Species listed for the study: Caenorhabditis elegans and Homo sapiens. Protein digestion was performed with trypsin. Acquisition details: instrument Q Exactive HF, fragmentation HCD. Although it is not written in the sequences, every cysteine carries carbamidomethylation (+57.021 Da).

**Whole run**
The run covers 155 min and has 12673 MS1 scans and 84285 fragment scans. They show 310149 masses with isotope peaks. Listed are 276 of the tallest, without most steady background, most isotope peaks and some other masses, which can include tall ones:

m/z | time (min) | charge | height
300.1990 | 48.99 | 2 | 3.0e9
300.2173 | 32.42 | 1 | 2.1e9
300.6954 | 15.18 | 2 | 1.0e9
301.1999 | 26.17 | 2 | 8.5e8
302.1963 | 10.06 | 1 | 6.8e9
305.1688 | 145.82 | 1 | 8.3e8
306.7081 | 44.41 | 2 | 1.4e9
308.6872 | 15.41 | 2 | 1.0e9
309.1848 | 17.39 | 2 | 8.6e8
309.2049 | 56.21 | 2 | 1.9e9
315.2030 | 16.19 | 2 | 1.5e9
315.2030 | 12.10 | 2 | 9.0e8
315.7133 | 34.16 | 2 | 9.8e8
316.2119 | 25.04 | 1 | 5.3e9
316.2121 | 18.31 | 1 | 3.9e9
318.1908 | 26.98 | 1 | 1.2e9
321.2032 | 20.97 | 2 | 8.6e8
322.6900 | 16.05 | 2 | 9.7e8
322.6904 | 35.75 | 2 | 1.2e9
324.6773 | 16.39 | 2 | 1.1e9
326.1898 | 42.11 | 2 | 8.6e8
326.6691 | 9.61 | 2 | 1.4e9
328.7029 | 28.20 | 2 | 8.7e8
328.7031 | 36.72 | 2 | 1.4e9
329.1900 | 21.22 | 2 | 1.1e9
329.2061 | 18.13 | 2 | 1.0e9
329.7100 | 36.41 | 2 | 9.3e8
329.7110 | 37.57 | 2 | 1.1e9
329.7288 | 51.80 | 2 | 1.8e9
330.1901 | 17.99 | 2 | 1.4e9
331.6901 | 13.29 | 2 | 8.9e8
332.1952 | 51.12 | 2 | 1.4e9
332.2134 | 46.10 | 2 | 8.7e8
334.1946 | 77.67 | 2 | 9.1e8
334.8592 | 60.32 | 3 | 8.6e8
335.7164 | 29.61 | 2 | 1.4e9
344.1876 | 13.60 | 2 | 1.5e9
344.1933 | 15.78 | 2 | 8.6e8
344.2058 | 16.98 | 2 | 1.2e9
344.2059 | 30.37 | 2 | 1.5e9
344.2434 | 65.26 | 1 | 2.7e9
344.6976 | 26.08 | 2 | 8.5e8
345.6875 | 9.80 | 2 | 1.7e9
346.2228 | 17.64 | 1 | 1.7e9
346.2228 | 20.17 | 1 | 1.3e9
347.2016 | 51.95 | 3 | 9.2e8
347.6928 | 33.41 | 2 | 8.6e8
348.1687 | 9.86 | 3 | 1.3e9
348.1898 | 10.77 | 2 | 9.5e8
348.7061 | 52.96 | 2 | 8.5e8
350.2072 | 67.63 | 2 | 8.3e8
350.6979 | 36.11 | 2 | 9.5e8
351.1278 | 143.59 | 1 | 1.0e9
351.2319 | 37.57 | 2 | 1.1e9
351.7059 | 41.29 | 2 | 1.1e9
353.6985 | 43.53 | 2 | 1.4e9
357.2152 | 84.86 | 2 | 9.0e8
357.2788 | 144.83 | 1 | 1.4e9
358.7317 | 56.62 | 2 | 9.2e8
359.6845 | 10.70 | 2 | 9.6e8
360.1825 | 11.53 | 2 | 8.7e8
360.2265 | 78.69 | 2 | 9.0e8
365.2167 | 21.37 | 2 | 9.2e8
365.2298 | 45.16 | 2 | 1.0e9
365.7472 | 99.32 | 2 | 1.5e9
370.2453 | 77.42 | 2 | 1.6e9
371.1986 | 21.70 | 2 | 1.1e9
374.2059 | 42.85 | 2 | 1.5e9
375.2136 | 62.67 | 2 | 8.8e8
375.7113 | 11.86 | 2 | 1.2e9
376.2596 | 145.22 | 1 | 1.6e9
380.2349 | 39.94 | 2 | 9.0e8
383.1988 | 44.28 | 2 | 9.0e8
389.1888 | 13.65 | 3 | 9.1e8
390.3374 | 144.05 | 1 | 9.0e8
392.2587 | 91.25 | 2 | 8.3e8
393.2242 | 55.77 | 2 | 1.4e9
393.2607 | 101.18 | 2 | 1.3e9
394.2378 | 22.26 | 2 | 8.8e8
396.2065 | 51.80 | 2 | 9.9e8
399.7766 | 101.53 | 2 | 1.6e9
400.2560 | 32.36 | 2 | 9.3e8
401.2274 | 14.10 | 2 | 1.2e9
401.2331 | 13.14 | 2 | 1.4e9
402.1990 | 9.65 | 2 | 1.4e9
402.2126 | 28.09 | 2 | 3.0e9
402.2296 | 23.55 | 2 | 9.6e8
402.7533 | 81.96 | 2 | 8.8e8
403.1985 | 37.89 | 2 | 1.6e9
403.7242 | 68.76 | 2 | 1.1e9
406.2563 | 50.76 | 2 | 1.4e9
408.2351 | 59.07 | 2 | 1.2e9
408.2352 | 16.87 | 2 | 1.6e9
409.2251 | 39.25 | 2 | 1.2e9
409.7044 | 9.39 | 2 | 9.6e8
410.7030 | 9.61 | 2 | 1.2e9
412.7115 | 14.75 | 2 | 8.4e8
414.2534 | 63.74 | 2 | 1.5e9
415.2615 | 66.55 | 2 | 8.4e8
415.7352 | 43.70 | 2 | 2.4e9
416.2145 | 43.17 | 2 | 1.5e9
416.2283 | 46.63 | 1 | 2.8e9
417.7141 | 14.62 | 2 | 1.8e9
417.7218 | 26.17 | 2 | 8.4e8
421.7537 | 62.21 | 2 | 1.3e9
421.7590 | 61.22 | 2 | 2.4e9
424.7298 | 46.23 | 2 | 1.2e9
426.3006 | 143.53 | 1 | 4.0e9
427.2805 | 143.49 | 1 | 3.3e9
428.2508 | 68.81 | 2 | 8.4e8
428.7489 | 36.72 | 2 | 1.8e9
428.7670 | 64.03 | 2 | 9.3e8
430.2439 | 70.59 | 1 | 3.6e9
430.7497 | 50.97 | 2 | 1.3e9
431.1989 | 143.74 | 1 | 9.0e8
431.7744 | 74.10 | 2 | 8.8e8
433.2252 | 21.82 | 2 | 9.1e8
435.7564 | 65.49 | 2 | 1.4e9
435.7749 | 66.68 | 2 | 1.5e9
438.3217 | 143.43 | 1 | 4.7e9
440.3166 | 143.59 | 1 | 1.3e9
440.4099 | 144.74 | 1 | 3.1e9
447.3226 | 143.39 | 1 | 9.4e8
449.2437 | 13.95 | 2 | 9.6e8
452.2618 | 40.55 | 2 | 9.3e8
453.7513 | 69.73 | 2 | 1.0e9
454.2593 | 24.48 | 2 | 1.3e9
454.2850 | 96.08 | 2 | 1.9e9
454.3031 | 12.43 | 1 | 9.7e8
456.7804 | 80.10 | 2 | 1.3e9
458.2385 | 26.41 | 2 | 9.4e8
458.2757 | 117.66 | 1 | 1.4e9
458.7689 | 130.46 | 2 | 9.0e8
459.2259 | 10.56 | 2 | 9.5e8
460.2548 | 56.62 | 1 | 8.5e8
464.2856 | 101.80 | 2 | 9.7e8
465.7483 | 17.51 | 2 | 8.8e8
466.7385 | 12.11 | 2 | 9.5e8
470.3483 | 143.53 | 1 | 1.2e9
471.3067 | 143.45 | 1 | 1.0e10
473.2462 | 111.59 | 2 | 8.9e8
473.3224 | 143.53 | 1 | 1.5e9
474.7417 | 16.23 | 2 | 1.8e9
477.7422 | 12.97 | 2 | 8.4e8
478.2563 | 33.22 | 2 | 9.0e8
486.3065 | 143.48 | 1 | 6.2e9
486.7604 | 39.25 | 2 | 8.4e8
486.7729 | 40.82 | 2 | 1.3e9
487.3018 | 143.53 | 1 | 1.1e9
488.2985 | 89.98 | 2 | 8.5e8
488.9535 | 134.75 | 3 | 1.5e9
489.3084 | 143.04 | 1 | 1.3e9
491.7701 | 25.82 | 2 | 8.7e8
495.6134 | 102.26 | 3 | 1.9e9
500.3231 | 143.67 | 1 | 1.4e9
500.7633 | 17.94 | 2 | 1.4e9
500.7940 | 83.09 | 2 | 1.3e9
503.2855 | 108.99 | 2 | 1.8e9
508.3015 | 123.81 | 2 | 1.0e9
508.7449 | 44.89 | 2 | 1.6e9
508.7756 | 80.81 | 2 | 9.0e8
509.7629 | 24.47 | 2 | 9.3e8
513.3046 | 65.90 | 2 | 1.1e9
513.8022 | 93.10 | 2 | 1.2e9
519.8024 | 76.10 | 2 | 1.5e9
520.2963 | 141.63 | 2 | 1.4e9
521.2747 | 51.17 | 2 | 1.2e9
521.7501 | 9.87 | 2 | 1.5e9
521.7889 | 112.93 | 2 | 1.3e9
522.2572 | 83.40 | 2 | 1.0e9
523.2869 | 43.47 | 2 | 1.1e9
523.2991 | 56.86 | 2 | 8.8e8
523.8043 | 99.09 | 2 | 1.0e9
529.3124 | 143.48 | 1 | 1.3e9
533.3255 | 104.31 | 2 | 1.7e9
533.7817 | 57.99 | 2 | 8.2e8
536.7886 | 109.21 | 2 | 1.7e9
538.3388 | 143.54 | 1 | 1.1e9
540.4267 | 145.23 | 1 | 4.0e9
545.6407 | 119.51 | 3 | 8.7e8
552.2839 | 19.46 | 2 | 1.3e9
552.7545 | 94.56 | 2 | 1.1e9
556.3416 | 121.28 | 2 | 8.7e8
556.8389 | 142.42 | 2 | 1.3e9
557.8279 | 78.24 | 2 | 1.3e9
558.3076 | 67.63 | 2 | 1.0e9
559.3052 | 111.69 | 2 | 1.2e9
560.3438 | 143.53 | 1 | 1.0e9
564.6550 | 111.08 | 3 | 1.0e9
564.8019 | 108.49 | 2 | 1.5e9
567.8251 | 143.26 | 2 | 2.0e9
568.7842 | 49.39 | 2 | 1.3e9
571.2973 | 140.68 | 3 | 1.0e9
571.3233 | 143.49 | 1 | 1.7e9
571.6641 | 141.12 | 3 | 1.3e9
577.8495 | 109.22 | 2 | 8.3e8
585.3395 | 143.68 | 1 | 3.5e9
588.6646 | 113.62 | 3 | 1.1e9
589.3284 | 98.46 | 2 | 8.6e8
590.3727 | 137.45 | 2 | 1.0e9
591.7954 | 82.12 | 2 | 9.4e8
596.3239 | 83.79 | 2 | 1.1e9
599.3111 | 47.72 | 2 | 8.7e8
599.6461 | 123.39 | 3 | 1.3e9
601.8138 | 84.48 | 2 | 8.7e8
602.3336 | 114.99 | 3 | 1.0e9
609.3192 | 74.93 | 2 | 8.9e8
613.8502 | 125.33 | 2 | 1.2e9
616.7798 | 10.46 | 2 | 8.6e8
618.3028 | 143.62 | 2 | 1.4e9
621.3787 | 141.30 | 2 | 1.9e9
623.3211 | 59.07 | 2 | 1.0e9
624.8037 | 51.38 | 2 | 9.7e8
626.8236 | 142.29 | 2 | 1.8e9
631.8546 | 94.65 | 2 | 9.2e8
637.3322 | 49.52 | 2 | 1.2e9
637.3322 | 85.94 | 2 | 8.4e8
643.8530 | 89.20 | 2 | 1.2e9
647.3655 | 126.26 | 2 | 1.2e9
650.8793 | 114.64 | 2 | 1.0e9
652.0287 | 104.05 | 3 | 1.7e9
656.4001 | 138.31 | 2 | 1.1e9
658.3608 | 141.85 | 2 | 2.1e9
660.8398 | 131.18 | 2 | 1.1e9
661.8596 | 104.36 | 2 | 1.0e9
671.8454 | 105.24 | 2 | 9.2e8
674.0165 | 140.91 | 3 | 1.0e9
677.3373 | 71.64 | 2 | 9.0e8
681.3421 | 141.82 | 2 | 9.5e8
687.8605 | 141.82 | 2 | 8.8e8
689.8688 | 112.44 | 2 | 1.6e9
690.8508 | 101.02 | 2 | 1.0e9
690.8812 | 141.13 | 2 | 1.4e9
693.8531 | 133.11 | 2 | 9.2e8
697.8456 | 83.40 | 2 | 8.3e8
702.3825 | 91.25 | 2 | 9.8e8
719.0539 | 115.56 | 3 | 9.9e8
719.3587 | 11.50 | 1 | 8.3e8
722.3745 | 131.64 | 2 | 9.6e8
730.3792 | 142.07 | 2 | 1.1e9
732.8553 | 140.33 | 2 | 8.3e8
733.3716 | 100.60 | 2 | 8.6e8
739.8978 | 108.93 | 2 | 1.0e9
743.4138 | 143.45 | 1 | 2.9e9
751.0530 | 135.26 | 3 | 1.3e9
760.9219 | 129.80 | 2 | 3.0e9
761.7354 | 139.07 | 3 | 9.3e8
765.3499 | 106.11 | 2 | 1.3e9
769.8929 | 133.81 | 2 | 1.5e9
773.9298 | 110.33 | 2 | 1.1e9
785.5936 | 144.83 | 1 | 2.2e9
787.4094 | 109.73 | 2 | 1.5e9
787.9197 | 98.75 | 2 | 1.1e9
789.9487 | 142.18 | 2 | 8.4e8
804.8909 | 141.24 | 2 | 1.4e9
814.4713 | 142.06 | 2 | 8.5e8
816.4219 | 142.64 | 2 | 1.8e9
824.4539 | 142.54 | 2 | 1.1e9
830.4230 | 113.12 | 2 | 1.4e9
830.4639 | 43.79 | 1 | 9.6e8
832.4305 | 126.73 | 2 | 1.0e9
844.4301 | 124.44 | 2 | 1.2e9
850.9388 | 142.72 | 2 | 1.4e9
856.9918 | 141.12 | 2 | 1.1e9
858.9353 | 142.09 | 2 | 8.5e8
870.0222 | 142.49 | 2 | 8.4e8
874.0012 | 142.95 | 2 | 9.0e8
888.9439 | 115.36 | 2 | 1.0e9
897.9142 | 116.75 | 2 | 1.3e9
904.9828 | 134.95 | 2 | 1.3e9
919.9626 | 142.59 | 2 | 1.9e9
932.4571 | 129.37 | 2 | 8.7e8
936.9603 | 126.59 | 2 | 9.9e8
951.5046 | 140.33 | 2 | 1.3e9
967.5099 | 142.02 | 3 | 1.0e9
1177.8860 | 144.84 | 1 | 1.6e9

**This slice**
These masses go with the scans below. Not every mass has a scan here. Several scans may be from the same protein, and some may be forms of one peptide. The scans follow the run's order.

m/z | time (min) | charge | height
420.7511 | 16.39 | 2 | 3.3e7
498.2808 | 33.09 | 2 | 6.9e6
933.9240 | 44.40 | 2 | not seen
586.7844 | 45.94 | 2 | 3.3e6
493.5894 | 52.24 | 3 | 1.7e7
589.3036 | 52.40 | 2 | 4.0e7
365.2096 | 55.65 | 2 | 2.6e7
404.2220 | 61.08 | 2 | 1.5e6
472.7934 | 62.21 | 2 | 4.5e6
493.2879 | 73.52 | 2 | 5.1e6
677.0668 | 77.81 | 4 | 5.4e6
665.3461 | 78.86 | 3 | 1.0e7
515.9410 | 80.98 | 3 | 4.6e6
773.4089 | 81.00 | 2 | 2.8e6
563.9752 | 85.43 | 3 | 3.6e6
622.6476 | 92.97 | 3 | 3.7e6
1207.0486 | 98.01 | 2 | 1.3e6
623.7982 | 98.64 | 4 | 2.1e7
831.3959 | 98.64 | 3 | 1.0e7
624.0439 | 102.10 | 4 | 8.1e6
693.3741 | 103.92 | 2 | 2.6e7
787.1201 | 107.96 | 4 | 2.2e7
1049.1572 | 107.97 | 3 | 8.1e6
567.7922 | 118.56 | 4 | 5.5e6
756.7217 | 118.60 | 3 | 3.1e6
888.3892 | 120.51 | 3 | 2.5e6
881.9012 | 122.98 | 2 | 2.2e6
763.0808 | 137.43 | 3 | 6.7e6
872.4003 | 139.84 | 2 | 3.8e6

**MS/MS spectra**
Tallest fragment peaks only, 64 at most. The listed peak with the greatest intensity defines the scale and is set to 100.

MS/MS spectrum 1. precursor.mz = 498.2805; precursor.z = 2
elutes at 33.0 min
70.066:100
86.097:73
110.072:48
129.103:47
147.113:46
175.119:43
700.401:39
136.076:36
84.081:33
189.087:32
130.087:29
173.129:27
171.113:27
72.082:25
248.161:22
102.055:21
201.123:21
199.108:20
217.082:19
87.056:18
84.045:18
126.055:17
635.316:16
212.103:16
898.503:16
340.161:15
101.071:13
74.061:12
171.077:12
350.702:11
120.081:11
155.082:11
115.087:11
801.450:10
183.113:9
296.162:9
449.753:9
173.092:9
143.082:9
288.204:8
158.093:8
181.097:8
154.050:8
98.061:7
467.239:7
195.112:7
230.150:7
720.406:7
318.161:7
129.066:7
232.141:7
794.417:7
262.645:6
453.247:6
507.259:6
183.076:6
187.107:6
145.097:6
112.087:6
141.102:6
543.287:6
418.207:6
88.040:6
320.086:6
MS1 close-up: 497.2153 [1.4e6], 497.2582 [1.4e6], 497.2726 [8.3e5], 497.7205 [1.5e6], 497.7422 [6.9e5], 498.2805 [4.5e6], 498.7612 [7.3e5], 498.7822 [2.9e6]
Interpretation: PPTPNQITK (prob. 99%)
From: Probable NADH dehydrogenase [ubiquinone] iron-sulfur protein 6, mitochondrial (nduf-6, Q19724)
Annotated peaks: {"y1": 147.113, "y2": 248.161, "y6": 700.401, "y6 2+": 350.702, "y7": 801.450, "y8": 898.503, "y8 2+": 449.753, "b2": 195.112, "b3": 296.162, "b5": 507.259, "b6": 635.316, "y1-H2O": 129.103, "y1-NH3": 130.087, "y2-H2O": 230.150, "int(PNQ)": 340.161, "int(PNQI)": 453.247, "imm. P": 70.066, "imm. T": 74.061, "imm. Q-NH3": 84.045, "imm. K-NH3": 84.081, "imm. L/I": 86.097, "imm. N": 87.056, "imm. Q": 101.071}

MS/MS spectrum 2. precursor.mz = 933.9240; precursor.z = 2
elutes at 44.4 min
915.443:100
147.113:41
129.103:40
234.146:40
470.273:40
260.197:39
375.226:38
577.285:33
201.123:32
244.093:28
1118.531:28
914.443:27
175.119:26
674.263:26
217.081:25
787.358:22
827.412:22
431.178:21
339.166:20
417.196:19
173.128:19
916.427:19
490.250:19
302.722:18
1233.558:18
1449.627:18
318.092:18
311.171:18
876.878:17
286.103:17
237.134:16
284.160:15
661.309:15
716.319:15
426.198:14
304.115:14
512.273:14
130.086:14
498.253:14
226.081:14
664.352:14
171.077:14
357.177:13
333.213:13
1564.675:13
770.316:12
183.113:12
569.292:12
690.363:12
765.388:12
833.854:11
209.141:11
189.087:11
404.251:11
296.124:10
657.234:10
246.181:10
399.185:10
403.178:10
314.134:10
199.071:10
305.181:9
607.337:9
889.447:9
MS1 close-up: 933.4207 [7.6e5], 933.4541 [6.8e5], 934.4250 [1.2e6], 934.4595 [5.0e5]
Interpretation: ISTDSEDGFSYGHHVSK as its M+1 isotope (prob. 99%)
From: PSP proline-rich domain-containing protein (sftb-2, O16997)
Annotated peaks: {"y1": 147.113, "y2": 234.146, "y3": 333.213, "y4": 470.273, "y5": 607.337, "y6": 664.352, "y7": 827.412, "y8": 914.443, "y10": 1118.531, "y11": 1233.558, "y13": 1449.627, "y14": 1564.675, "y16 2+": 876.878, "b2": 201.123, "b4": 417.196, "y1-H2O": 129.103, "y1-NH3": 130.086, "y13-H2O 2+": 716.319, "b2-H2O": 183.113, "b3-H2O": 284.160, "b4-H2O": 399.185, "a2": 173.128, "int(STD-H2O)": 286.103, "int(STD)": 304.115, "y8 isotope": 915.443}

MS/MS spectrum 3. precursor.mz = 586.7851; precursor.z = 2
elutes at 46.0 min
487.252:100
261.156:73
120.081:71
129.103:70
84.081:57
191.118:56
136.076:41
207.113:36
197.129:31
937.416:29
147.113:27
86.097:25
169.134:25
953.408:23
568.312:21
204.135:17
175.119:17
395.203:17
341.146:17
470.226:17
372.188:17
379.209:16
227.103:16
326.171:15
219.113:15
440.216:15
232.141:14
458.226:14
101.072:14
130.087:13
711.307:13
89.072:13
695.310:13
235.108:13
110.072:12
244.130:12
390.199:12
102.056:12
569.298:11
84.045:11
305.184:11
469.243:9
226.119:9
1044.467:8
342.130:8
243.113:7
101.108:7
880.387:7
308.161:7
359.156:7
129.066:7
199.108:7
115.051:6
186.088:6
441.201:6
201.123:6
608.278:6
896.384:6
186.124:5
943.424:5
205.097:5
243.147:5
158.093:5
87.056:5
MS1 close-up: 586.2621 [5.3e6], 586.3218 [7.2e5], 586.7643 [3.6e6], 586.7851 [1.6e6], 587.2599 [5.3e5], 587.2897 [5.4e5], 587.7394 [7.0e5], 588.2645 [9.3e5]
Interpretation: KTDDFNFTGK (prob. 90%)
From: Hypoxia up-regulated protein 1 (CELE_T24H7.2, Q22758)
Annotated peaks: {"y1": 147.113, "y2": 204.135, "y3": 305.184, "y8": 943.424, "y9": 1044.467, "y1-H2O": 129.103, "y1-NH3": 130.087, "y2-H2O": 186.124, "a1": 101.108, "imm. K-NH3": 84.081, "imm. N": 87.056, "imm. F": 120.081}

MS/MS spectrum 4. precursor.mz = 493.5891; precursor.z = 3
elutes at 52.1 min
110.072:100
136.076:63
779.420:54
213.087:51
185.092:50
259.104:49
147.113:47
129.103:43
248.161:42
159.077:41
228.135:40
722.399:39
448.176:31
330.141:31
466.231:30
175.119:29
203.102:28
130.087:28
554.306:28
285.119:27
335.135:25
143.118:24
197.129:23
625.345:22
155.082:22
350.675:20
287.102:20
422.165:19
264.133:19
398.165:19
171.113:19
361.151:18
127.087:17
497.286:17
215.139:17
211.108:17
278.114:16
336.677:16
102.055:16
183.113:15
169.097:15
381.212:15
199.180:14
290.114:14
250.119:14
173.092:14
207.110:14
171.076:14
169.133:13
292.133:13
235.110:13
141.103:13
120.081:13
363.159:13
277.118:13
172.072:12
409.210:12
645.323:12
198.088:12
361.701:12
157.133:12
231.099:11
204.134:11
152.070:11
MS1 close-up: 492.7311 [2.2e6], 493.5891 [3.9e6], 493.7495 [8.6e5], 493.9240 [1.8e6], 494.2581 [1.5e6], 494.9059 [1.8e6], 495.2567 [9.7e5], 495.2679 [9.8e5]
Interpretation: unassigned

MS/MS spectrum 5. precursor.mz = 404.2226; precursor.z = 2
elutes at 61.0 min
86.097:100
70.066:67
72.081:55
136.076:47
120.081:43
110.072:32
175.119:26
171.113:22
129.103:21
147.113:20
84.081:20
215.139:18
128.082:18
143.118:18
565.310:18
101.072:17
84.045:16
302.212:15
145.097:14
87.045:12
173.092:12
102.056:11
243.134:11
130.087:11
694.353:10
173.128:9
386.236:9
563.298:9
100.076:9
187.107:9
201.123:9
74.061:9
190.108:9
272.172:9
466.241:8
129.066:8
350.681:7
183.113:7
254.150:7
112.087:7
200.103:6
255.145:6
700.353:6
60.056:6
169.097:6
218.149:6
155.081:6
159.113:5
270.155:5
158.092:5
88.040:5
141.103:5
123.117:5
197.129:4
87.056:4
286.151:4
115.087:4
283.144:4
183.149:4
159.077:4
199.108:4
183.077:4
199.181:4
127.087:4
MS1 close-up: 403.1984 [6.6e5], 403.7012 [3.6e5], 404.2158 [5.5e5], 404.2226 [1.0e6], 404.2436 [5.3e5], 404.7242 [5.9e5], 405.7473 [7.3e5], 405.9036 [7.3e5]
Interpretation: IEVGSFR (prob. 50%)
From: DUF3456 domain-containing protein (CELE_F01F1.15, Q95QN1), if the peptide is right
Annotated peaks: {"y1": 175.119, "y4": 466.241, "y5": 565.310, "y6": 694.353, "b2": 243.134, "y1-NH3": 158.092, "a2": 215.139, "imm. V": 72.081, "imm. E-H2O": 84.045, "imm. L/I": 86.097, "imm. E": 102.056, "imm. R-NH3": 112.087, "imm. F": 120.081}

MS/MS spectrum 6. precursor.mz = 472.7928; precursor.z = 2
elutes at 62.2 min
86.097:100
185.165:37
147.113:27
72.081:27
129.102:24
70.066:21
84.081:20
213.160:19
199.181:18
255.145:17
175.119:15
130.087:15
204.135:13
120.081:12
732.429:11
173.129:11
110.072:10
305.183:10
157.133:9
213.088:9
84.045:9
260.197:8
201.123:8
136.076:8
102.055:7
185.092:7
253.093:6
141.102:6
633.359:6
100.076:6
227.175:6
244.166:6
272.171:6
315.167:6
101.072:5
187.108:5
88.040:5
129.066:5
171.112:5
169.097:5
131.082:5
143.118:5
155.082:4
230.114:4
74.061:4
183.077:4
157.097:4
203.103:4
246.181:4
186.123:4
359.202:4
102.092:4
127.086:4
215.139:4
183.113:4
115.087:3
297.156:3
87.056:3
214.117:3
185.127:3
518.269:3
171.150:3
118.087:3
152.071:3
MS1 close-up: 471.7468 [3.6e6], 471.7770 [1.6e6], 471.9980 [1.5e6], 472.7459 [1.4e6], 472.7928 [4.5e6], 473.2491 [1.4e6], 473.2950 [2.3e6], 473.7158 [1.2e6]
Interpretation: LVVNTITGK (prob. 99%)
From: DUF3456 domain-containing protein (CELE_F01F1.15, Q95QN1)
Annotated peaks: {"y1": 147.113, "y2": 204.135, "y3": 305.183, "y6": 633.359, "y7": 732.429, "b2": 213.160, "y1-H2O": 129.102, "y1-NH3": 130.087, "y2-H2O": 186.123, "y2-NH3": 187.108, "y4-NH3 2+": 201.123, "a2": 185.165, "int(VN)": 214.117, "int(TI)": 215.139, "int(VNT-H2O)": 297.156, "int(VNT)": 315.167, "imm. V": 72.081, "imm. T": 74.061, "imm. K-NH3": 84.081, "imm. L/I": 86.097, "imm. N": 87.056}

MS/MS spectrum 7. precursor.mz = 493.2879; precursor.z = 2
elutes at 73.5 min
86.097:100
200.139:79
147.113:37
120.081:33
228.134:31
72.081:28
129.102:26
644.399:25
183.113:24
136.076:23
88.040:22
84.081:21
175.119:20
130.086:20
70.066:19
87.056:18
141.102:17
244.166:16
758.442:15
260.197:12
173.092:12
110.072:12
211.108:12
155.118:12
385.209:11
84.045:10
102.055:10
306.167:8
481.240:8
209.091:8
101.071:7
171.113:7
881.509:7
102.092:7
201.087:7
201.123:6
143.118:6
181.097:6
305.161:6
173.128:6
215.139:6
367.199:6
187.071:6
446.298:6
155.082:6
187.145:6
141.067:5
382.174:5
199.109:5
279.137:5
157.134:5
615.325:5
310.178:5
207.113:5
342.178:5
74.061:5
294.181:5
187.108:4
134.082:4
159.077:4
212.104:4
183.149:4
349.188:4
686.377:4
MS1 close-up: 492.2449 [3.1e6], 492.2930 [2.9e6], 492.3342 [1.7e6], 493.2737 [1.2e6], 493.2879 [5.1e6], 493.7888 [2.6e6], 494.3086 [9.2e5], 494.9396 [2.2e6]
Interpretation: NLNPTSVIK (prob. 80%)
From: Protein patched homolog 3 (ptc-3, H2L0G5), if the peptide is right
Annotated peaks: {"y1": 147.113, "y2": 260.197, "y4": 446.298, "y6": 644.399, "y7": 758.442, "b2": 228.134, "b3": 342.178, "y1-H2O": 129.102, "y1-NH3": 130.086, "y4-NH3 2+": 215.139, "b2-NH3": 211.108, "a1": 87.056, "a2": 200.139, "int(PT-CO)": 171.113, "int(PT-H2O)": 181.097, "int(SV)": 187.108, "int(PT)": 199.109, "int(NP)": 212.104, "int(PTSV)": 385.209, "imm. P": 70.066, "imm. V": 72.081, "imm. T": 74.061, "imm. K-NH3": 84.081, "imm. L/I": 86.097}

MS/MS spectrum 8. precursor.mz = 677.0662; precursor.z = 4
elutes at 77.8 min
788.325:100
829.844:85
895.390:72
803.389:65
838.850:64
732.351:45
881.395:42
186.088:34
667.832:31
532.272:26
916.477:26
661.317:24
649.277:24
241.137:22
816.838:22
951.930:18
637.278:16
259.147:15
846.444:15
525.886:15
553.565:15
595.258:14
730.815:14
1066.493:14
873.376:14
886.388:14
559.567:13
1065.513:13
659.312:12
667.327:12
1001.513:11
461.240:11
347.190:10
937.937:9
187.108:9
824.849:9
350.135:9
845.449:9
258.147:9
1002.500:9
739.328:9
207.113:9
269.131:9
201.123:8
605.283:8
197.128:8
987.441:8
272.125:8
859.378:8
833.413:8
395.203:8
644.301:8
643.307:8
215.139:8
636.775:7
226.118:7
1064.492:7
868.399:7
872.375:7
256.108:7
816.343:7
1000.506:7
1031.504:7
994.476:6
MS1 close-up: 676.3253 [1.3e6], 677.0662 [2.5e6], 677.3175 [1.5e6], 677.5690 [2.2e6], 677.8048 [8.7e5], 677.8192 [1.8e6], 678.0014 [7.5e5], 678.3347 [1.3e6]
Interpretation: HRADDENRSSEYDTLLAAEANAEK (prob. 99%)
From: Staphylococcal nuclease domain-containing protein 1 (tsn-1, Q19328)
Annotated peaks: {"y3": 347.190, "y4": 461.240, "y5": 532.272, "y6": 661.317, "y7": 732.351, "y8": 803.389, "y9": 916.477, "b5": 595.258, "b11 2+": 649.277, "b12 2+": 730.815, "b13 2+": 788.325, "b13 3+": 525.886, "b14 2+": 838.850, "b14 3+": 559.567, "b15 2+": 895.390, "b16 2+": 951.930, "b17 2+": 987.441, "y2-H2O": 258.147, "y6-H2O": 643.307, "b14-H2O 2+": 829.844, "b15-H2O 2+": 886.388, "int(AN)": 186.088, "int(TL-H2O)": 197.128, "int(TL)": 215.139, "int(AAE)": 272.125}

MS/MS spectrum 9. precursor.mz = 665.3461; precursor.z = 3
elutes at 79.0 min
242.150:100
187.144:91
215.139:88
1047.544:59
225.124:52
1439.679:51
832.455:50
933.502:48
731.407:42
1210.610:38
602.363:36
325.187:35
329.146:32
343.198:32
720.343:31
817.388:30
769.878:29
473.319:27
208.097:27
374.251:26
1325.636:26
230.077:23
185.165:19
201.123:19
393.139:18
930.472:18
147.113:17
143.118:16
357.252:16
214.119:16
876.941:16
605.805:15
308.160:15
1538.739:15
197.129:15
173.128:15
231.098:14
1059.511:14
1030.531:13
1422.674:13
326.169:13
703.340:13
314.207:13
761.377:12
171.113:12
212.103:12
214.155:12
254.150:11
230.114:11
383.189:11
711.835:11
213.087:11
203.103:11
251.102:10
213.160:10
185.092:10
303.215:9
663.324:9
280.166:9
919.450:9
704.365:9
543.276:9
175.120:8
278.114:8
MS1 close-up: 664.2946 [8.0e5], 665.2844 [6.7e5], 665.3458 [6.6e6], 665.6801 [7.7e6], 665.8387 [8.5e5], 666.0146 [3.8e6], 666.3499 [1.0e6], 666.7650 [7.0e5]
Interpretation: LQTLVNDYNTTEEVARK (prob. 99%)
From: Staphylococcal nuclease domain-containing protein 1 (tsn-1, Q19328)
Annotated peaks: {"y1": 147.113, "y2": 303.215, "y3": 374.251, "y4": 473.319, "y5": 602.363, "y6": 731.407, "y7": 832.455, "y8": 933.502, "y9": 1047.544, "y10": 1210.610, "y10 2+": 605.805, "y11": 1325.636, "y11 2+": 663.324, "y12": 1439.679, "y12 2+": 720.343, "y13": 1538.739, "y13 2+": 769.878, "y15 2+": 876.941, "b2": 242.150, "b3": 343.198, "y12-NH3 2+": 711.835, "b2-NH3": 225.124, "b3-H2O": 325.187, "b3-NH3": 326.169, "a2": 214.155, "int(VA-CO)": 143.118, "int(VA)": 171.113, "int(TT-H2O)": 185.092, "int(LV-CO)": 185.165, "int(TL-CO)": 187.144, "int(TL-H2O)": 197.129, "int(TT)": 203.103, "int(QT-H2O)": 212.103, "int(TE-H2O)": 213.087, "int(LV)": 213.160, "int(VN)": 214.119, "int(TL)": 215.139, "int(ND)": 230.077, "int(QT)": 230.114, "int(TE)": 231.098, "int(YN)": 278.114, "int(TLV)": 314.207, "int(VND)": 329.146, "int(NDY)": 393.139}

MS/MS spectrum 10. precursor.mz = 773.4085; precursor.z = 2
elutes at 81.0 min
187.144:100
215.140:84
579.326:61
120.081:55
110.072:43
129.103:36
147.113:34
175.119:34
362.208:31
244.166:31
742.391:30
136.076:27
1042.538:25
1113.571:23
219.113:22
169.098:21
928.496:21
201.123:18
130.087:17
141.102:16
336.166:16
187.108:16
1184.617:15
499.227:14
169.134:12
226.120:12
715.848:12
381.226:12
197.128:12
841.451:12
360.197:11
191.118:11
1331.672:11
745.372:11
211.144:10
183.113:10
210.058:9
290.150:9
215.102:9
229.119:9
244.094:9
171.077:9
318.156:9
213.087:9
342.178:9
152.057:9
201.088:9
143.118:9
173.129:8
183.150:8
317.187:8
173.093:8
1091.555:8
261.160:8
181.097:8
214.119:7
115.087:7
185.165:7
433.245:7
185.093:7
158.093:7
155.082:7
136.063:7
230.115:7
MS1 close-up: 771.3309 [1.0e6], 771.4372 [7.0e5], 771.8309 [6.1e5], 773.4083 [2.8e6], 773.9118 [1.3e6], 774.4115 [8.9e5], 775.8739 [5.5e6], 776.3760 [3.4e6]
Interpretation: TLFAANSVYPTHPK (prob. 99%)
From: Hypoxia up-regulated protein 1 (CELE_T24H7.2, Q22758)
Annotated peaks: {"y1": 147.113, "y2": 244.166, "y3": 381.226, "y5": 579.326, "y6": 742.391, "y7": 841.451, "y8": 928.496, "y9": 1042.538, "y10": 1113.571, "y11": 1184.617, "y12": 1331.672, "b2": 215.140, "b3": 362.208, "b4": 433.245, "y1-H2O": 129.103, "y1-NH3": 130.087, "b2-H2O": 197.128, "a2": 187.144, "int(SV-H2O)": 169.098, "int(SV)": 187.108, "int(FA-CO)": 191.118, "int(FA)": 219.113, "int(LF)": 261.160, "int(FAA)": 290.150, "int(PTH-H2O)": 318.156, "int(PTH)": 336.166, "imm. H": 110.072, "imm. F": 120.081, "imm. Y": 136.076}

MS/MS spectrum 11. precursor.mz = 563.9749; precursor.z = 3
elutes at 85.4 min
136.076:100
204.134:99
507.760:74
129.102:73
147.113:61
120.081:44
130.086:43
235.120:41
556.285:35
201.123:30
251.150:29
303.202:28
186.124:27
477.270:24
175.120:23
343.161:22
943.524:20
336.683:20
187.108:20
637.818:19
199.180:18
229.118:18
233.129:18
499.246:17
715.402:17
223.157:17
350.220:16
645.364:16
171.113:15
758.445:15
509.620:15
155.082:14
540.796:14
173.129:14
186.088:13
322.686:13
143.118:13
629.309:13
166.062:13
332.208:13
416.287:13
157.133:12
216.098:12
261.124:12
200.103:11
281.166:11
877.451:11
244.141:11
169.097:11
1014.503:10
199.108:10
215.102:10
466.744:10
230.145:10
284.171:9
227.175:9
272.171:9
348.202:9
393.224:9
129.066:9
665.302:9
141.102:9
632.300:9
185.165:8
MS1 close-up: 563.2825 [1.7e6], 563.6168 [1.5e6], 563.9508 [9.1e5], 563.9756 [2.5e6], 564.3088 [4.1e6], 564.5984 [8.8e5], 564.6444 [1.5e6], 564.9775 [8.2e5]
Interpretation: YPHLVHGQLNDLVGK (prob. 99%)
From: Hypoxia up-regulated protein 1 (CELE_T24H7.2, Q22758)
Annotated peaks: {"y1": 147.113, "y2": 204.134, "y3": 303.202, "y4": 416.287, "y6": 645.364, "y7": 758.445, "y9": 943.524, "y10 2+": 540.796, "y13 2+": 715.402, "y13 3+": 477.270, "y14 3+": 509.620, "b2": 261.124, "b8 2+": 466.744, "b11 2+": 637.818, "y1-H2O": 129.102, "y1-NH3": 130.086, "y2-H2O": 186.124, "y2-NH3": 187.108, "b11-NH3 2+": 629.309, "a2": 233.129, "int(LND)": 343.161, "int(PHL)": 348.202, "int(HLV)": 350.220, "imm. Y": 136.076}

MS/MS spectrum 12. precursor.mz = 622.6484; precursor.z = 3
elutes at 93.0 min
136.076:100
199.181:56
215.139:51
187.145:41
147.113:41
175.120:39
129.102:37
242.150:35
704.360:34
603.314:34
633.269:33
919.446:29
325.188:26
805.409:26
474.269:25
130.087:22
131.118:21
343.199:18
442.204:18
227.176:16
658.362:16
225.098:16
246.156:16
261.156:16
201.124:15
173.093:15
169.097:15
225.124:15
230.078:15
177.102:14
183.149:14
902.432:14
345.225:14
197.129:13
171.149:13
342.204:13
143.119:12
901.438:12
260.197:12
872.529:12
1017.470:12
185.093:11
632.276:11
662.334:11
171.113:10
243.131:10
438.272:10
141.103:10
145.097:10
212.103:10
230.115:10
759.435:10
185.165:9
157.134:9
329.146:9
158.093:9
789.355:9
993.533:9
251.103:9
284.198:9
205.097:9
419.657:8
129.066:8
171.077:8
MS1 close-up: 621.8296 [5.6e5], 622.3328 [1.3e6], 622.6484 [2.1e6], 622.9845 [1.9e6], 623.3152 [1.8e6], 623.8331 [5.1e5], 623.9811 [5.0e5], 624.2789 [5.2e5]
Relative to scan 9, this peptide measures about 128.09 Da lighter. The peaks in common include that scan's b2 and b3. Moved by the same mass: that scan's y2 to 175.120 (y1 here), y3 to 246.156 (y2 here), y4 to 345.225 (y3 here), y5 to 474.269 (y4 here), y6 to 603.314 (y5 here).
Interpretation: LQTLVNDYNTTEEVAR (prob. 99%)
From: Staphylococcal nuclease domain-containing protein 1 (tsn-1, Q19328)
Annotated peaks: {"y1": 175.120, "y2": 246.156, "y3": 345.225, "y4": 474.269, "y5": 603.314, "y6": 704.360, "y7": 805.409, "y8": 919.446, "b2": 242.150, "b3": 343.199, "y1-NH3": 158.093, "y8-H2O": 901.438, "y8-NH3": 902.432, "b2-NH3": 225.124, "b3-H2O": 325.188, "b4-H2O": 438.272, "int(VND)": 329.146, "imm. Y": 136.076}

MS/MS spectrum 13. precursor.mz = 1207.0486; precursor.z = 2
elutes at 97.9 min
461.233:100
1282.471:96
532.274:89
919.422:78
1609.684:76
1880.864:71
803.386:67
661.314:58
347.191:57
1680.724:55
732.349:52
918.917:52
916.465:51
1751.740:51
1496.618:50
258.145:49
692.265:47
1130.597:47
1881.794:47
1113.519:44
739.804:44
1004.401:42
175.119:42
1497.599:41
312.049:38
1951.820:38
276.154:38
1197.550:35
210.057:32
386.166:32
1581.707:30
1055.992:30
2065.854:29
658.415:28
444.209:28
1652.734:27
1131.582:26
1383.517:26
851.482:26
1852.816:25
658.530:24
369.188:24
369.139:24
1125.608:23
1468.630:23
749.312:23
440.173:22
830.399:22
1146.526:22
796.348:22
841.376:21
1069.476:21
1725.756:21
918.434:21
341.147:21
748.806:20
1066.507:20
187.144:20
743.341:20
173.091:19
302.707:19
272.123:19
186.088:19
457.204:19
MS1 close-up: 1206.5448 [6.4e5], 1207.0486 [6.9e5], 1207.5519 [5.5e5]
Interpretation: ADDENRSSEYDTLLAAEANAEK as its M+1 isotope (prob. 99%)
From: Staphylococcal nuclease domain-containing protein 1 (tsn-1, Q19328)
Annotated peaks: {"y2": 276.154, "y3": 347.191, "y4": 461.233, "y5": 532.274, "y6": 661.314, "y7": 732.349, "y8": 803.386, "y9": 916.465, "y11": 1130.597, "y19 2+": 1055.992, "y20 2+": 1113.519, "b9": 1004.401, "b11": 1282.471, "b12": 1383.517, "b12 2+": 692.265, "b13": 1496.618, "b13 2+": 748.806, "b14": 1609.684, "b15": 1680.724, "b16": 1751.740, "b18": 1951.820, "b19": 2065.854, "y2-H2O": 258.145, "y4-NH3": 444.209, "b13-H2O 2+": 739.804, "b14-H2O 2+": 796.348, "a15": 1652.734, "prec-H2O 2+": 1197.550, "int(AN)": 186.088, "int(AAE)": 272.123, "int(AEAN)": 386.166, "b13 2+ isotope": 749.312}

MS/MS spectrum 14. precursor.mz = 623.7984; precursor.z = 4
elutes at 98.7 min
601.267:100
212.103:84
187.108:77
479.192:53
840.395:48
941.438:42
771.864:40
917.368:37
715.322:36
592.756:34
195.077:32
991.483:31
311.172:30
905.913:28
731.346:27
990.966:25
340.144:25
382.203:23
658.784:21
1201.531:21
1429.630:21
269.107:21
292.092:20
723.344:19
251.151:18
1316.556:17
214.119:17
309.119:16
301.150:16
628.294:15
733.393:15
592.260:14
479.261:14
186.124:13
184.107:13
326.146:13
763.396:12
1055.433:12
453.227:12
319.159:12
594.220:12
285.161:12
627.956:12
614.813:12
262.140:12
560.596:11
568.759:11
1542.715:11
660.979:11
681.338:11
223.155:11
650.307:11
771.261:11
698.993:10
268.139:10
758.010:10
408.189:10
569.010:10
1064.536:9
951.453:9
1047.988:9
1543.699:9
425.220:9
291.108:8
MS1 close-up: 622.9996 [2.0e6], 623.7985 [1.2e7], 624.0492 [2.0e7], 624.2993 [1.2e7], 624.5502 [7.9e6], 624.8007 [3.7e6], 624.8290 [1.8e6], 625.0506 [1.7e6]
Interpretation: SVNPNVAMHLIDQRPPEDCGDK (prob. 99%)
From: Probable NADH dehydrogenase [ubiquinone] iron-sulfur protein 6, mitochondrial (nduf-6, Q19724)
Annotated peaks: {"y2": 262.140, "y3": 319.159, "y4": 479.192, "y5": 594.220, "y8": 917.368, "y10": 1201.531, "y10 2+": 601.267, "y11": 1316.556, "y11 2+": 658.784, "y12": 1429.630, "y12 2+": 715.322, "y13": 1542.715, "y13 2+": 771.864, "y14 2+": 840.395, "y14 3+": 560.596, "y15 2+": 905.913, "y16 2+": 941.438, "y16 3+": 627.956, "y17 2+": 990.966, "y17 3+": 660.979, "y18 2+": 1047.988, "y18 3+": 698.993, "y19 3+": 731.346, "b2": 187.108, "b3": 301.150, "y10-H2O 2+": 592.260, "y10-NH3 2+": 592.756, "int(NP-CO)": 184.107, "int(VN-CO)": 186.124, "int(NP)": 212.103, "int(VN)": 214.119, "int(HL-CO)": 223.155, "int(HL)": 251.151, "int(MH)": 269.107, "int(VNP)": 311.172, "int(NPN)": 326.146, "int(AMH)": 340.144, "int(AMHL)": 453.227, "int(HLID)": 479.261, "int(PNVAMH)": 650.307, "y16 3+ isotope": 628.294}

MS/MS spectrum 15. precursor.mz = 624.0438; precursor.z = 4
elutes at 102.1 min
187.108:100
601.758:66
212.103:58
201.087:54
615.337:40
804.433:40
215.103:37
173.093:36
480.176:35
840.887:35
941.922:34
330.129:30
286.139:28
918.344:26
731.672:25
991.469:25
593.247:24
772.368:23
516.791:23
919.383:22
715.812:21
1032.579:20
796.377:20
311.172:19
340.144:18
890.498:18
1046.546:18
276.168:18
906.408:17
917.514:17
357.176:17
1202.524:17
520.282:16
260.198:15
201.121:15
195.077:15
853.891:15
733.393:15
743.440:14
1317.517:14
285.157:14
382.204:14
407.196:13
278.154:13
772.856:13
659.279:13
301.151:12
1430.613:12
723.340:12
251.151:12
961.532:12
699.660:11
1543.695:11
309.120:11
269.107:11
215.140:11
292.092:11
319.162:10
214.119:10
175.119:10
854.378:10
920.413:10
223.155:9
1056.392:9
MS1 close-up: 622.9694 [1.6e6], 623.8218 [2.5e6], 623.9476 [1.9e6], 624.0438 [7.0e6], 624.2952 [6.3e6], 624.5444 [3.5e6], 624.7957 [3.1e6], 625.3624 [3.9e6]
Interpretation: SVNPNVAMHLIDQ(deam)RPPEDCGDK (prob. 30%)
From: Probable NADH dehydrogenase [ubiquinone] iron-sulfur protein 6, mitochondrial (nduf-6, Q19724), if the peptide is right
Annotated peaks: {"y3": 319.162, "y10": 1202.524, "y10 2+": 601.758, "y11": 1317.517, "y11 2+": 659.279, "y12": 1430.613, "y12 2+": 715.812, "y13": 1543.695, "y13 2+": 772.368, "y14 2+": 840.887, "y15 2+": 906.408, "y16 2+": 941.922, "y17 2+": 991.469, "y19 3+": 731.672, "b2": 187.108, "b3": 301.151, "y10-NH3 2+": 593.247, "b8-NH3": 796.377, "int(NVA)": 285.157, "int(VNP)": 311.172, "int(AMH)": 340.144}

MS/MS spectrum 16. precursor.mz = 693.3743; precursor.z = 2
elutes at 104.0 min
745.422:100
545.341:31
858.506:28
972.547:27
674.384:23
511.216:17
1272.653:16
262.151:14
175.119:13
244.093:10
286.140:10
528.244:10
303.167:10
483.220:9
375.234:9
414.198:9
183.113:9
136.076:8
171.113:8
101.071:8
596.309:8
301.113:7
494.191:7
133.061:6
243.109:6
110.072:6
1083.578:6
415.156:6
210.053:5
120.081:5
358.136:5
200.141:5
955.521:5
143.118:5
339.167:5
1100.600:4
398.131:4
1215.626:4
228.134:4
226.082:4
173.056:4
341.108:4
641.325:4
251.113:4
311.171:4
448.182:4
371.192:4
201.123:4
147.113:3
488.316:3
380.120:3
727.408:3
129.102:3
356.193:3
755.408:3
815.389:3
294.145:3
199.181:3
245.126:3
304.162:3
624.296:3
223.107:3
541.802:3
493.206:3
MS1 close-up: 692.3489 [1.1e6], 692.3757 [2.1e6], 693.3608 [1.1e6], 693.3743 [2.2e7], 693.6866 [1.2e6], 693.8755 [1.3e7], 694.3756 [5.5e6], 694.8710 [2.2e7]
Interpretation: IGDQNIAEGLISR (prob. 99%)
From: Staphylococcal nuclease domain-containing protein 1 (tsn-1, Q19328)
Annotated peaks: {"y1": 175.119, "y2": 262.151, "y3": 375.234, "y4": 488.316, "y5": 545.341, "y6": 674.384, "y7": 745.422, "y8": 858.506, "y9": 972.547, "y10": 1100.600, "y11": 1215.626, "y12": 1272.653, "b2": 171.113, "b3": 286.140, "b4": 414.198, "b5": 528.244, "b6": 641.325, "y2-NH3": 245.126, "y7-H2O": 727.408, "y9-NH3": 955.521, "y10-NH3": 1083.578, "y10-H2O 2+": 541.802, "b5-NH3": 511.216, "b6-NH3": 624.296, "a2": 143.118, "int(GD)": 173.056, "int(IS-H2O)": 183.113, "int(NI-CO)": 200.141, "int(IS)": 201.123, "int(NI)": 228.134, "int(QN)": 243.109, "int(DQ)": 244.093, "int(GDQ)": 301.113, "int(QNI)": 356.193, "int(DQN)": 358.136, "int(IAEG)": 371.192, "int(GDQN)": 415.156, "imm. Q": 101.071}

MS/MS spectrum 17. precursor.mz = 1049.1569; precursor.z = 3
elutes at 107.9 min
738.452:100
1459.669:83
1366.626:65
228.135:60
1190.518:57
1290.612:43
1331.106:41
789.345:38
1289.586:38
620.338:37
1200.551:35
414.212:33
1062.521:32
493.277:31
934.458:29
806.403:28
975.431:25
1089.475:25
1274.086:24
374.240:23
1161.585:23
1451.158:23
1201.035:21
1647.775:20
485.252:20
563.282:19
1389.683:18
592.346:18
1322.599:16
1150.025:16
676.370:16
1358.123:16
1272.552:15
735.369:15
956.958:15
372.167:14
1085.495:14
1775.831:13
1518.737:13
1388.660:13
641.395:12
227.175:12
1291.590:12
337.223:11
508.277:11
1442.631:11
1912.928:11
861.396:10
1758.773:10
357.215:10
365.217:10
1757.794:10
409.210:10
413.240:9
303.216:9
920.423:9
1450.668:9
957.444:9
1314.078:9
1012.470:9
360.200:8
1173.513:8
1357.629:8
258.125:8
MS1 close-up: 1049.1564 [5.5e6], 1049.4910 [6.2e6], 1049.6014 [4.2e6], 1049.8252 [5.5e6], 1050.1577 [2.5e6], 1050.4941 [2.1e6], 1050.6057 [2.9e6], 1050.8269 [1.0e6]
Interpretation: NIWANFTEEQHQEEVEVQQADTSERK (prob. 99%)
From: Staphylococcal nuclease domain-containing protein 1 (tsn-1, Q19328)
Annotated peaks: {"y2": 303.216, "y5": 620.338, "y6": 735.369, "y7": 806.403, "y8": 934.458, "y9": 1062.521, "y10": 1161.585, "y11": 1290.612, "y12": 1389.683, "y13": 1518.737, "y14": 1647.775, "y15": 1775.831, "y16": 1912.928, "y16 2+": 956.958, "y18 2+": 1085.495, "y19 2+": 1150.025, "y20 2+": 1200.551, "y21 2+": 1274.086, "y22 2+": 1331.106, "y23 2+": 1366.626, "y24 2+": 1459.669, "b2": 228.135, "b3": 414.212, "b4": 485.252, "b22 2+": 1314.078, "y17-NH3 2+": 1012.470, "y22-NH3 2+": 1322.599, "y23-H2O 2+": 1357.629, "y23-NH3 2+": 1358.123, "y24-H2O 2+": 1450.668, "y24-NH3 2+": 1451.158, "int(WA)": 258.125, "int(WAN)": 372.167}

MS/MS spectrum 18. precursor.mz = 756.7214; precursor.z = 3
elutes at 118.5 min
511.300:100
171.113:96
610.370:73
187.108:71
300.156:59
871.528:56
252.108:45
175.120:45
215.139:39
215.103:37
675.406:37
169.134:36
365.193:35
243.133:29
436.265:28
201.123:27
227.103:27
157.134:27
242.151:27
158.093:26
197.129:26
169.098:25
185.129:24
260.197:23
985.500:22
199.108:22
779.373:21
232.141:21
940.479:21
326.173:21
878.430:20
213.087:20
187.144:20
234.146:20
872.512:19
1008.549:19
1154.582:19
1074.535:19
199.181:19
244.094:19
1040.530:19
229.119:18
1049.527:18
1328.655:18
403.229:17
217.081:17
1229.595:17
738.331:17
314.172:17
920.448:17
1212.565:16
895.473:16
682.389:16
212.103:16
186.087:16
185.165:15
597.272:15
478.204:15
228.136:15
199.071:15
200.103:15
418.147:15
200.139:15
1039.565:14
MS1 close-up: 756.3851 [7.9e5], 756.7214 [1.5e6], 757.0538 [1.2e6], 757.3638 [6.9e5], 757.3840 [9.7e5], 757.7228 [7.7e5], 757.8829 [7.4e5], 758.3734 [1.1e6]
Interpretation: AVELLNHYVDENNFVGGHLK (prob. 90%)
From: COP9 signalosome complex subunit 3 (csn-3, Q9N425)
Annotated peaks: {"y2": 260.197, "y5": 511.300, "y6": 610.370, "y11": 1229.595, "y12": 1328.655, "y18 2+": 1049.527, "b2": 171.113, "b3": 300.156, "b8": 940.479, "b9": 1039.565, "b10": 1154.582, "y4-H2O": 436.265, "y11-NH3": 1212.565, "y18-H2O 2+": 1040.530, "int(GGH)": 252.108, "int(LNH)": 365.193}

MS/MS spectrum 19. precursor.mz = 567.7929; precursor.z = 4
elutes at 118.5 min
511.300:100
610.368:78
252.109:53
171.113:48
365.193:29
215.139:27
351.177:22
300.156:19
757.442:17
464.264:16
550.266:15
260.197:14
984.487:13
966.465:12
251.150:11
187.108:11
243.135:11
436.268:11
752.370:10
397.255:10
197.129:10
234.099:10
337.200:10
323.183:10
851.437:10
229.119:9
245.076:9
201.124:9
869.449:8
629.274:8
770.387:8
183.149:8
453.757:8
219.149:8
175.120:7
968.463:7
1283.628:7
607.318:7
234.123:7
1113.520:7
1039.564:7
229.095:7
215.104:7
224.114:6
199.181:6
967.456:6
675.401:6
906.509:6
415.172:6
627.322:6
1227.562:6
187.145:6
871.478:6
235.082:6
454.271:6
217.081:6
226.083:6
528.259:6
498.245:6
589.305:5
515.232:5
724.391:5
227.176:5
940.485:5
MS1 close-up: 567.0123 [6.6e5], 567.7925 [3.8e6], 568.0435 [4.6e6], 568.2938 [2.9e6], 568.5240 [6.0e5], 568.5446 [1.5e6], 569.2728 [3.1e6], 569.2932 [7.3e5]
Same neutral mass as scan 18, at another charge and at about the same time. Recurring here: that scan's b2, b3, b8, b9, y2, y5 and y6.
Interpretation: AVELLNHYVDENNFVGGHLK (prob. 99%)
From: COP9 signalosome complex subunit 3 (csn-3, Q9N425)
Annotated peaks: {"y2": 260.197, "y3": 397.255, "y5": 511.300, "y6": 610.368, "y7": 757.442, "y8": 871.478, "b2": 171.113, "b3": 300.156, "b8": 940.485, "b9": 1039.564, "b11": 1283.628, "y4-H2O": 436.268, "int(GGH)": 252.109, "int(VGGH)": 351.177, "int(LNH)": 365.193, "int(NHY)": 415.172, "int(LNHY)": 528.259}

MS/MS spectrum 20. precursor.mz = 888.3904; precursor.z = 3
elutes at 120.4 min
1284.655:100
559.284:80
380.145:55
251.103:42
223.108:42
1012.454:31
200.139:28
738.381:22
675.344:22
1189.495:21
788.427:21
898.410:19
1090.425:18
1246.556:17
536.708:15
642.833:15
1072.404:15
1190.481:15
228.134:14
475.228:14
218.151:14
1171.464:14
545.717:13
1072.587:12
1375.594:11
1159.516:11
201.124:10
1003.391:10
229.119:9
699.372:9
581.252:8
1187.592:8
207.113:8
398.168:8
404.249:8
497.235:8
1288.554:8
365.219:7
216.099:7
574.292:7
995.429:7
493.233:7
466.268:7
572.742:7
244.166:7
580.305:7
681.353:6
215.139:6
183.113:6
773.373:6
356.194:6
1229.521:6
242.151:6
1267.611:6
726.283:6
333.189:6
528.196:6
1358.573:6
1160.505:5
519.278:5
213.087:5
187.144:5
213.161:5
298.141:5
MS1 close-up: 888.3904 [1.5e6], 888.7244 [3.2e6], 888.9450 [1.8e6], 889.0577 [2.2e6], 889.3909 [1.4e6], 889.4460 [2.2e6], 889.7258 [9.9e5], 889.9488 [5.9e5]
Interpretation: WETGHDYNSVVESFNCGTNTFAK (prob. 99%)
From: Lysophospholipid acyltransferase 5 (mboa-6, O01925)
Annotated peaks: {"y2": 218.151, "y3": 365.219, "y3 2+": 183.113, "y4": 466.268, "y5": 580.305, "y6": 681.353, "y7": 738.381, "y8": 898.410, "y9": 1012.454, "y10": 1159.516, "y11": 1246.556, "y12": 1375.594, "b6": 726.283, "b8": 1003.391, "b9": 1090.425, "b9 2+": 545.717, "b10": 1189.495, "b11": 1288.554, "y2-H2O": 200.139, "y2-NH3": 201.124, "y9-NH3": 995.429, "y11-NH3": 1229.521, "y12-NH3": 1358.573, "b9-H2O": 1072.404, "b9-H2O 2+": 536.708}
Looks chimeric with: SYELPDGQVITVGNER (2+), giving b2 251.103, b3 380.145, y4 475.228, b4 493.233, y5 574.292, y6 675.344, y7 788.427, y12 1284.655

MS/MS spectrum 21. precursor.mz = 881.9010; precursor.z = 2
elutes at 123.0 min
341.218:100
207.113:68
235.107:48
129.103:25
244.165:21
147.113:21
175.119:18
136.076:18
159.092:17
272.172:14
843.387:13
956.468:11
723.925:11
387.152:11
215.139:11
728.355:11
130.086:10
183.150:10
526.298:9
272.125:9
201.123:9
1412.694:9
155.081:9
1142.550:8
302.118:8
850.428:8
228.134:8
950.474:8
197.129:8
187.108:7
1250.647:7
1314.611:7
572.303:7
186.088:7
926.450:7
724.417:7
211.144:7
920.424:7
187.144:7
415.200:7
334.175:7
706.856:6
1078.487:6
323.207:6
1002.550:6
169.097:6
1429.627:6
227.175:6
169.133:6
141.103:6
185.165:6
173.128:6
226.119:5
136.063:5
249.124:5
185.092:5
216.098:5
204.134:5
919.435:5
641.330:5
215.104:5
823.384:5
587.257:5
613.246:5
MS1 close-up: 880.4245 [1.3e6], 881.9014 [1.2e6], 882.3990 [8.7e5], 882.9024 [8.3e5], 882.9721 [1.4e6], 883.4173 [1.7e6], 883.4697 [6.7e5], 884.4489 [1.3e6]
Interpretation: SFVN(deam)GDWLDSDGQPPK (prob. 99%)
From: Lysophospholipid acyltransferase 5 (mboa-6, O01925)
Annotated peaks: {"y1": 147.113, "y2": 244.165, "y3": 341.218, "y5": 526.298, "y6": 641.330, "y7": 728.355, "y8": 843.387, "y9": 956.468, "y10": 1142.550, "y12": 1314.611, "y13": 1429.627, "b2": 235.107, "b3": 334.175, "b8": 920.424, "y1-H2O": 129.103, "y1-NH3": 130.086, "y3-H2O": 323.207, "a2": 207.113, "int(GQ)": 186.088, "int(VN(deam)-CO)": 187.108, "int(VN(deam))": 215.104, "int(QP)": 226.119, "int(VN(deam)G)": 272.125, "int(VN(deam)GD)": 387.152, "int(DWL)": 415.200, "imm. W": 159.092}

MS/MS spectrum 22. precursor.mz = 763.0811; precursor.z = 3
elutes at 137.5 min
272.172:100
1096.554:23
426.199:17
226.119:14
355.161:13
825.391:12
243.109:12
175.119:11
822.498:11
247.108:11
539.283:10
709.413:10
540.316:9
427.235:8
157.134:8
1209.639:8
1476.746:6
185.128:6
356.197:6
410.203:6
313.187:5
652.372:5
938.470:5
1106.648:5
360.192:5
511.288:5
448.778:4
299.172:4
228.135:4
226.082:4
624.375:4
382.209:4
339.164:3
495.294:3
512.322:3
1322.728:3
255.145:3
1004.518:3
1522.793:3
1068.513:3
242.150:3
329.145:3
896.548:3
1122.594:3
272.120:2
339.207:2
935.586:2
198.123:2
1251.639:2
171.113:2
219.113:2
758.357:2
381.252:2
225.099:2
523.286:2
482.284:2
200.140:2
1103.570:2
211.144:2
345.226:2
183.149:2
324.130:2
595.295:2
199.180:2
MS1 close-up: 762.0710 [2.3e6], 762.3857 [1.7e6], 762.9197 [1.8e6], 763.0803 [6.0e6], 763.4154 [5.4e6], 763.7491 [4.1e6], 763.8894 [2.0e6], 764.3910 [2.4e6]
Interpretation: ALQNLPQEAILPLQYHADPR (prob. 99%)
From: CCCH-type zinc finger protein oma-2 (oma-2, Q23359)
Annotated peaks: {"y1": 175.119, "y2": 272.172, "y5": 595.295, "y6": 758.357, "y9": 1096.554, "y10": 1209.639, "y11": 1322.728, "y13": 1522.793, "b2": 185.128, "b3": 313.187, "b4": 427.235, "b5": 540.316, "y2-NH3": 255.145, "b4-NH3": 410.203, "b5-NH3": 523.286, "a2": 157.134, "a5": 512.322, "int(LP-CO)": 183.149, "int(PQ-CO)": 198.123, "int(NL-CO)": 200.140, "int(LP)": 211.144, "int(PQ)": 226.119, "int(NL)": 228.135, "int(LQ)": 242.150, "int(QN)": 243.109, "int(HAD)": 324.130, "int(QEA)": 329.145, "int(PQE)": 355.161, "int(PQEA)": 426.199, "int(PQEAI)": 539.283}

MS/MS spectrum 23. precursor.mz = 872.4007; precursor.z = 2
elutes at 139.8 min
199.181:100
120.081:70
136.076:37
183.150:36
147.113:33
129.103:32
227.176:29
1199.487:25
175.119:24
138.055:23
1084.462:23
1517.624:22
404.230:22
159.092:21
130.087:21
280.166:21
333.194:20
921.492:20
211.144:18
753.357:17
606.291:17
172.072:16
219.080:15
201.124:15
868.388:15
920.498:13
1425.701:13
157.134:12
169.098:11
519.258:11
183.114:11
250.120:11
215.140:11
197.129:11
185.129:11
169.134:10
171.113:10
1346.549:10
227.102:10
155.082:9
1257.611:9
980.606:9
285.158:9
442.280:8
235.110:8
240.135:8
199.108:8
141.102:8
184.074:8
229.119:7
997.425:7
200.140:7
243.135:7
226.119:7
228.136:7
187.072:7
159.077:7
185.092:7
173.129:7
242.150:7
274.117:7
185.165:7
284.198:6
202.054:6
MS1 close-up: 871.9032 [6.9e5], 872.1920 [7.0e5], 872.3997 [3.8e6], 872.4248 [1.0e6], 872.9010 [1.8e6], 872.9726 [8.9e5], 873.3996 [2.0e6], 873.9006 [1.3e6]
Interpretation: LIGNFDSEDFSDAWK (prob. 99%)
From: Protein patched homolog 3 (ptc-3, H2L0G5)
Annotated peaks: {"y1": 147.113, "y2": 333.194, "y3": 404.230, "y4": 519.258, "y5": 606.291, "y6": 753.357, "y7": 868.388, "y8": 997.425, "y9": 1084.462, "y10": 1199.487, "y11": 1346.549, "y13": 1517.624, "b2": 227.176, "b3": 284.198, "y1-H2O": 129.103, "y1-NH3": 130.087, "a2": 199.181, "int(DA-CO)": 159.077, "int(IG)": 171.113, "int(GN)": 172.072, "int(DA)": 187.072, "int(FS)": 235.110, "int(IGN)": 285.158, "imm. F": 120.081, "imm. W": 159.092}

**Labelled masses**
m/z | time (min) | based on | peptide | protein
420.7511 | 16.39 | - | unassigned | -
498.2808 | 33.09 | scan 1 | PPTPNQITK | nduf-6
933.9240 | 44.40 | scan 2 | ISTDSEDGFSYGHHVSK as its M+1 isotope | sftb-2
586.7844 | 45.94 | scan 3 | KTDDFNFTGK | Hypoxia up-regulated protein 1 (Q22758)
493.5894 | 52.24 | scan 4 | unassigned | -
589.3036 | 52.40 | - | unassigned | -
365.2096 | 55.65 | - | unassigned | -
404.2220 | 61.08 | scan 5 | IEVGSFR (only a guess) | DUF3456 domain-containing protein (Q95QN1), if the peptide is right
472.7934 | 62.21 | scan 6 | LVVNTITGK | DUF3456 domain-containing protein (Q95QN1)
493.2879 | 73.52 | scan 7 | NLNPTSVIK (uncertain) | ptc-3, if the peptide is right
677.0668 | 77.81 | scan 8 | HRADDENRSSEYDTLLAAEANAEK | tsn-1
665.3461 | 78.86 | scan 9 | LQTLVNDYNTTEEVARK | tsn-1
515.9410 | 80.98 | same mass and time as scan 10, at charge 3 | TLFAANSVYPTHPK | Hypoxia up-regulated protein 1 (Q22758)
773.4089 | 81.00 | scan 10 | TLFAANSVYPTHPK | Hypoxia up-regulated protein 1 (Q22758)
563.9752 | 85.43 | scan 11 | YPHLVHGQLNDLVGK | Hypoxia up-regulated protein 1 (Q22758)
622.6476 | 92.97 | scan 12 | LQTLVNDYNTTEEVAR | tsn-1
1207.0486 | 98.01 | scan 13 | ADDENRSSEYDTLLAAEANAEK as its M+1 isotope | tsn-1
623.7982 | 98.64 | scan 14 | SVNPNVAMHLIDQRPPEDCGDK | nduf-6
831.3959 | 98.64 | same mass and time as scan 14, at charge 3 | SVNPNVAMHLIDQRPPEDCGDK | nduf-6
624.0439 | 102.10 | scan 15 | SVNPNVAMHLIDQ(deam)RPPEDCGDK (only a guess) | nduf-6, if the peptide is right
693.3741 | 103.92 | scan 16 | IGDQNIAEGLISR | tsn-1
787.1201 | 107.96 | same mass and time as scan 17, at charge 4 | NIWANFTEEQHQEEVEVQQADTSERK | tsn-1
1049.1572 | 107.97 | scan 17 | NIWANFTEEQHQEEVEVQQADTSERK | tsn-1
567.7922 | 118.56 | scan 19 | AVELLNHYVDENNFVGGHLK | csn-3
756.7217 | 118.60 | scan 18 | AVELLNHYVDENNFVGGHLK | csn-3
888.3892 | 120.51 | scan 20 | WETGHDYNSVVESFNCGTNTFAK | mboa-6
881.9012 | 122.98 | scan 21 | SFVN(deam)GDWLDSDGQPPK | mboa-6
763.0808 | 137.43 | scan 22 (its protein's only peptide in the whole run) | ALQNLPQEAILPLQYHADPR | oma-2 (rests on one peptide)
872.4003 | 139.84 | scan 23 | LIGNFDSEDFSDAWK | ptc-3

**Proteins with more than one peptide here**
- Scans 1 and 14: 2 peptides of Probable NADH dehydrogenase [ubiquinone] iron-sulfur protein 6, mitochondrial (nduf-6, Q19724). These scans cover residues 26-34 and 65-86 of its 140 residues. Scan 15 may belong here too.
- Scans 3, 10 and 11: 3 peptides of Hypoxia up-regulated protein 1 (CELE_T24H7.2, Q22758). These scans cover residues 83-97, 459-472 and 838-847 of its 925 residues.
- Scans 8, 9, 12, 13, 16 and 17: 6 peptides of Staphylococcal nuclease domain-containing protein 1 (tsn-1, Q19328). These scans cover residues 441-453, 461-484, 664-689 and 882-898 of its 914 residues.
- Scans 20 and 21: 2 peptides of Lysophospholipid acyltransferase 5 (mboa-6, O01925). These scans cover residues 186-201 and 301-323 of its 473 residues.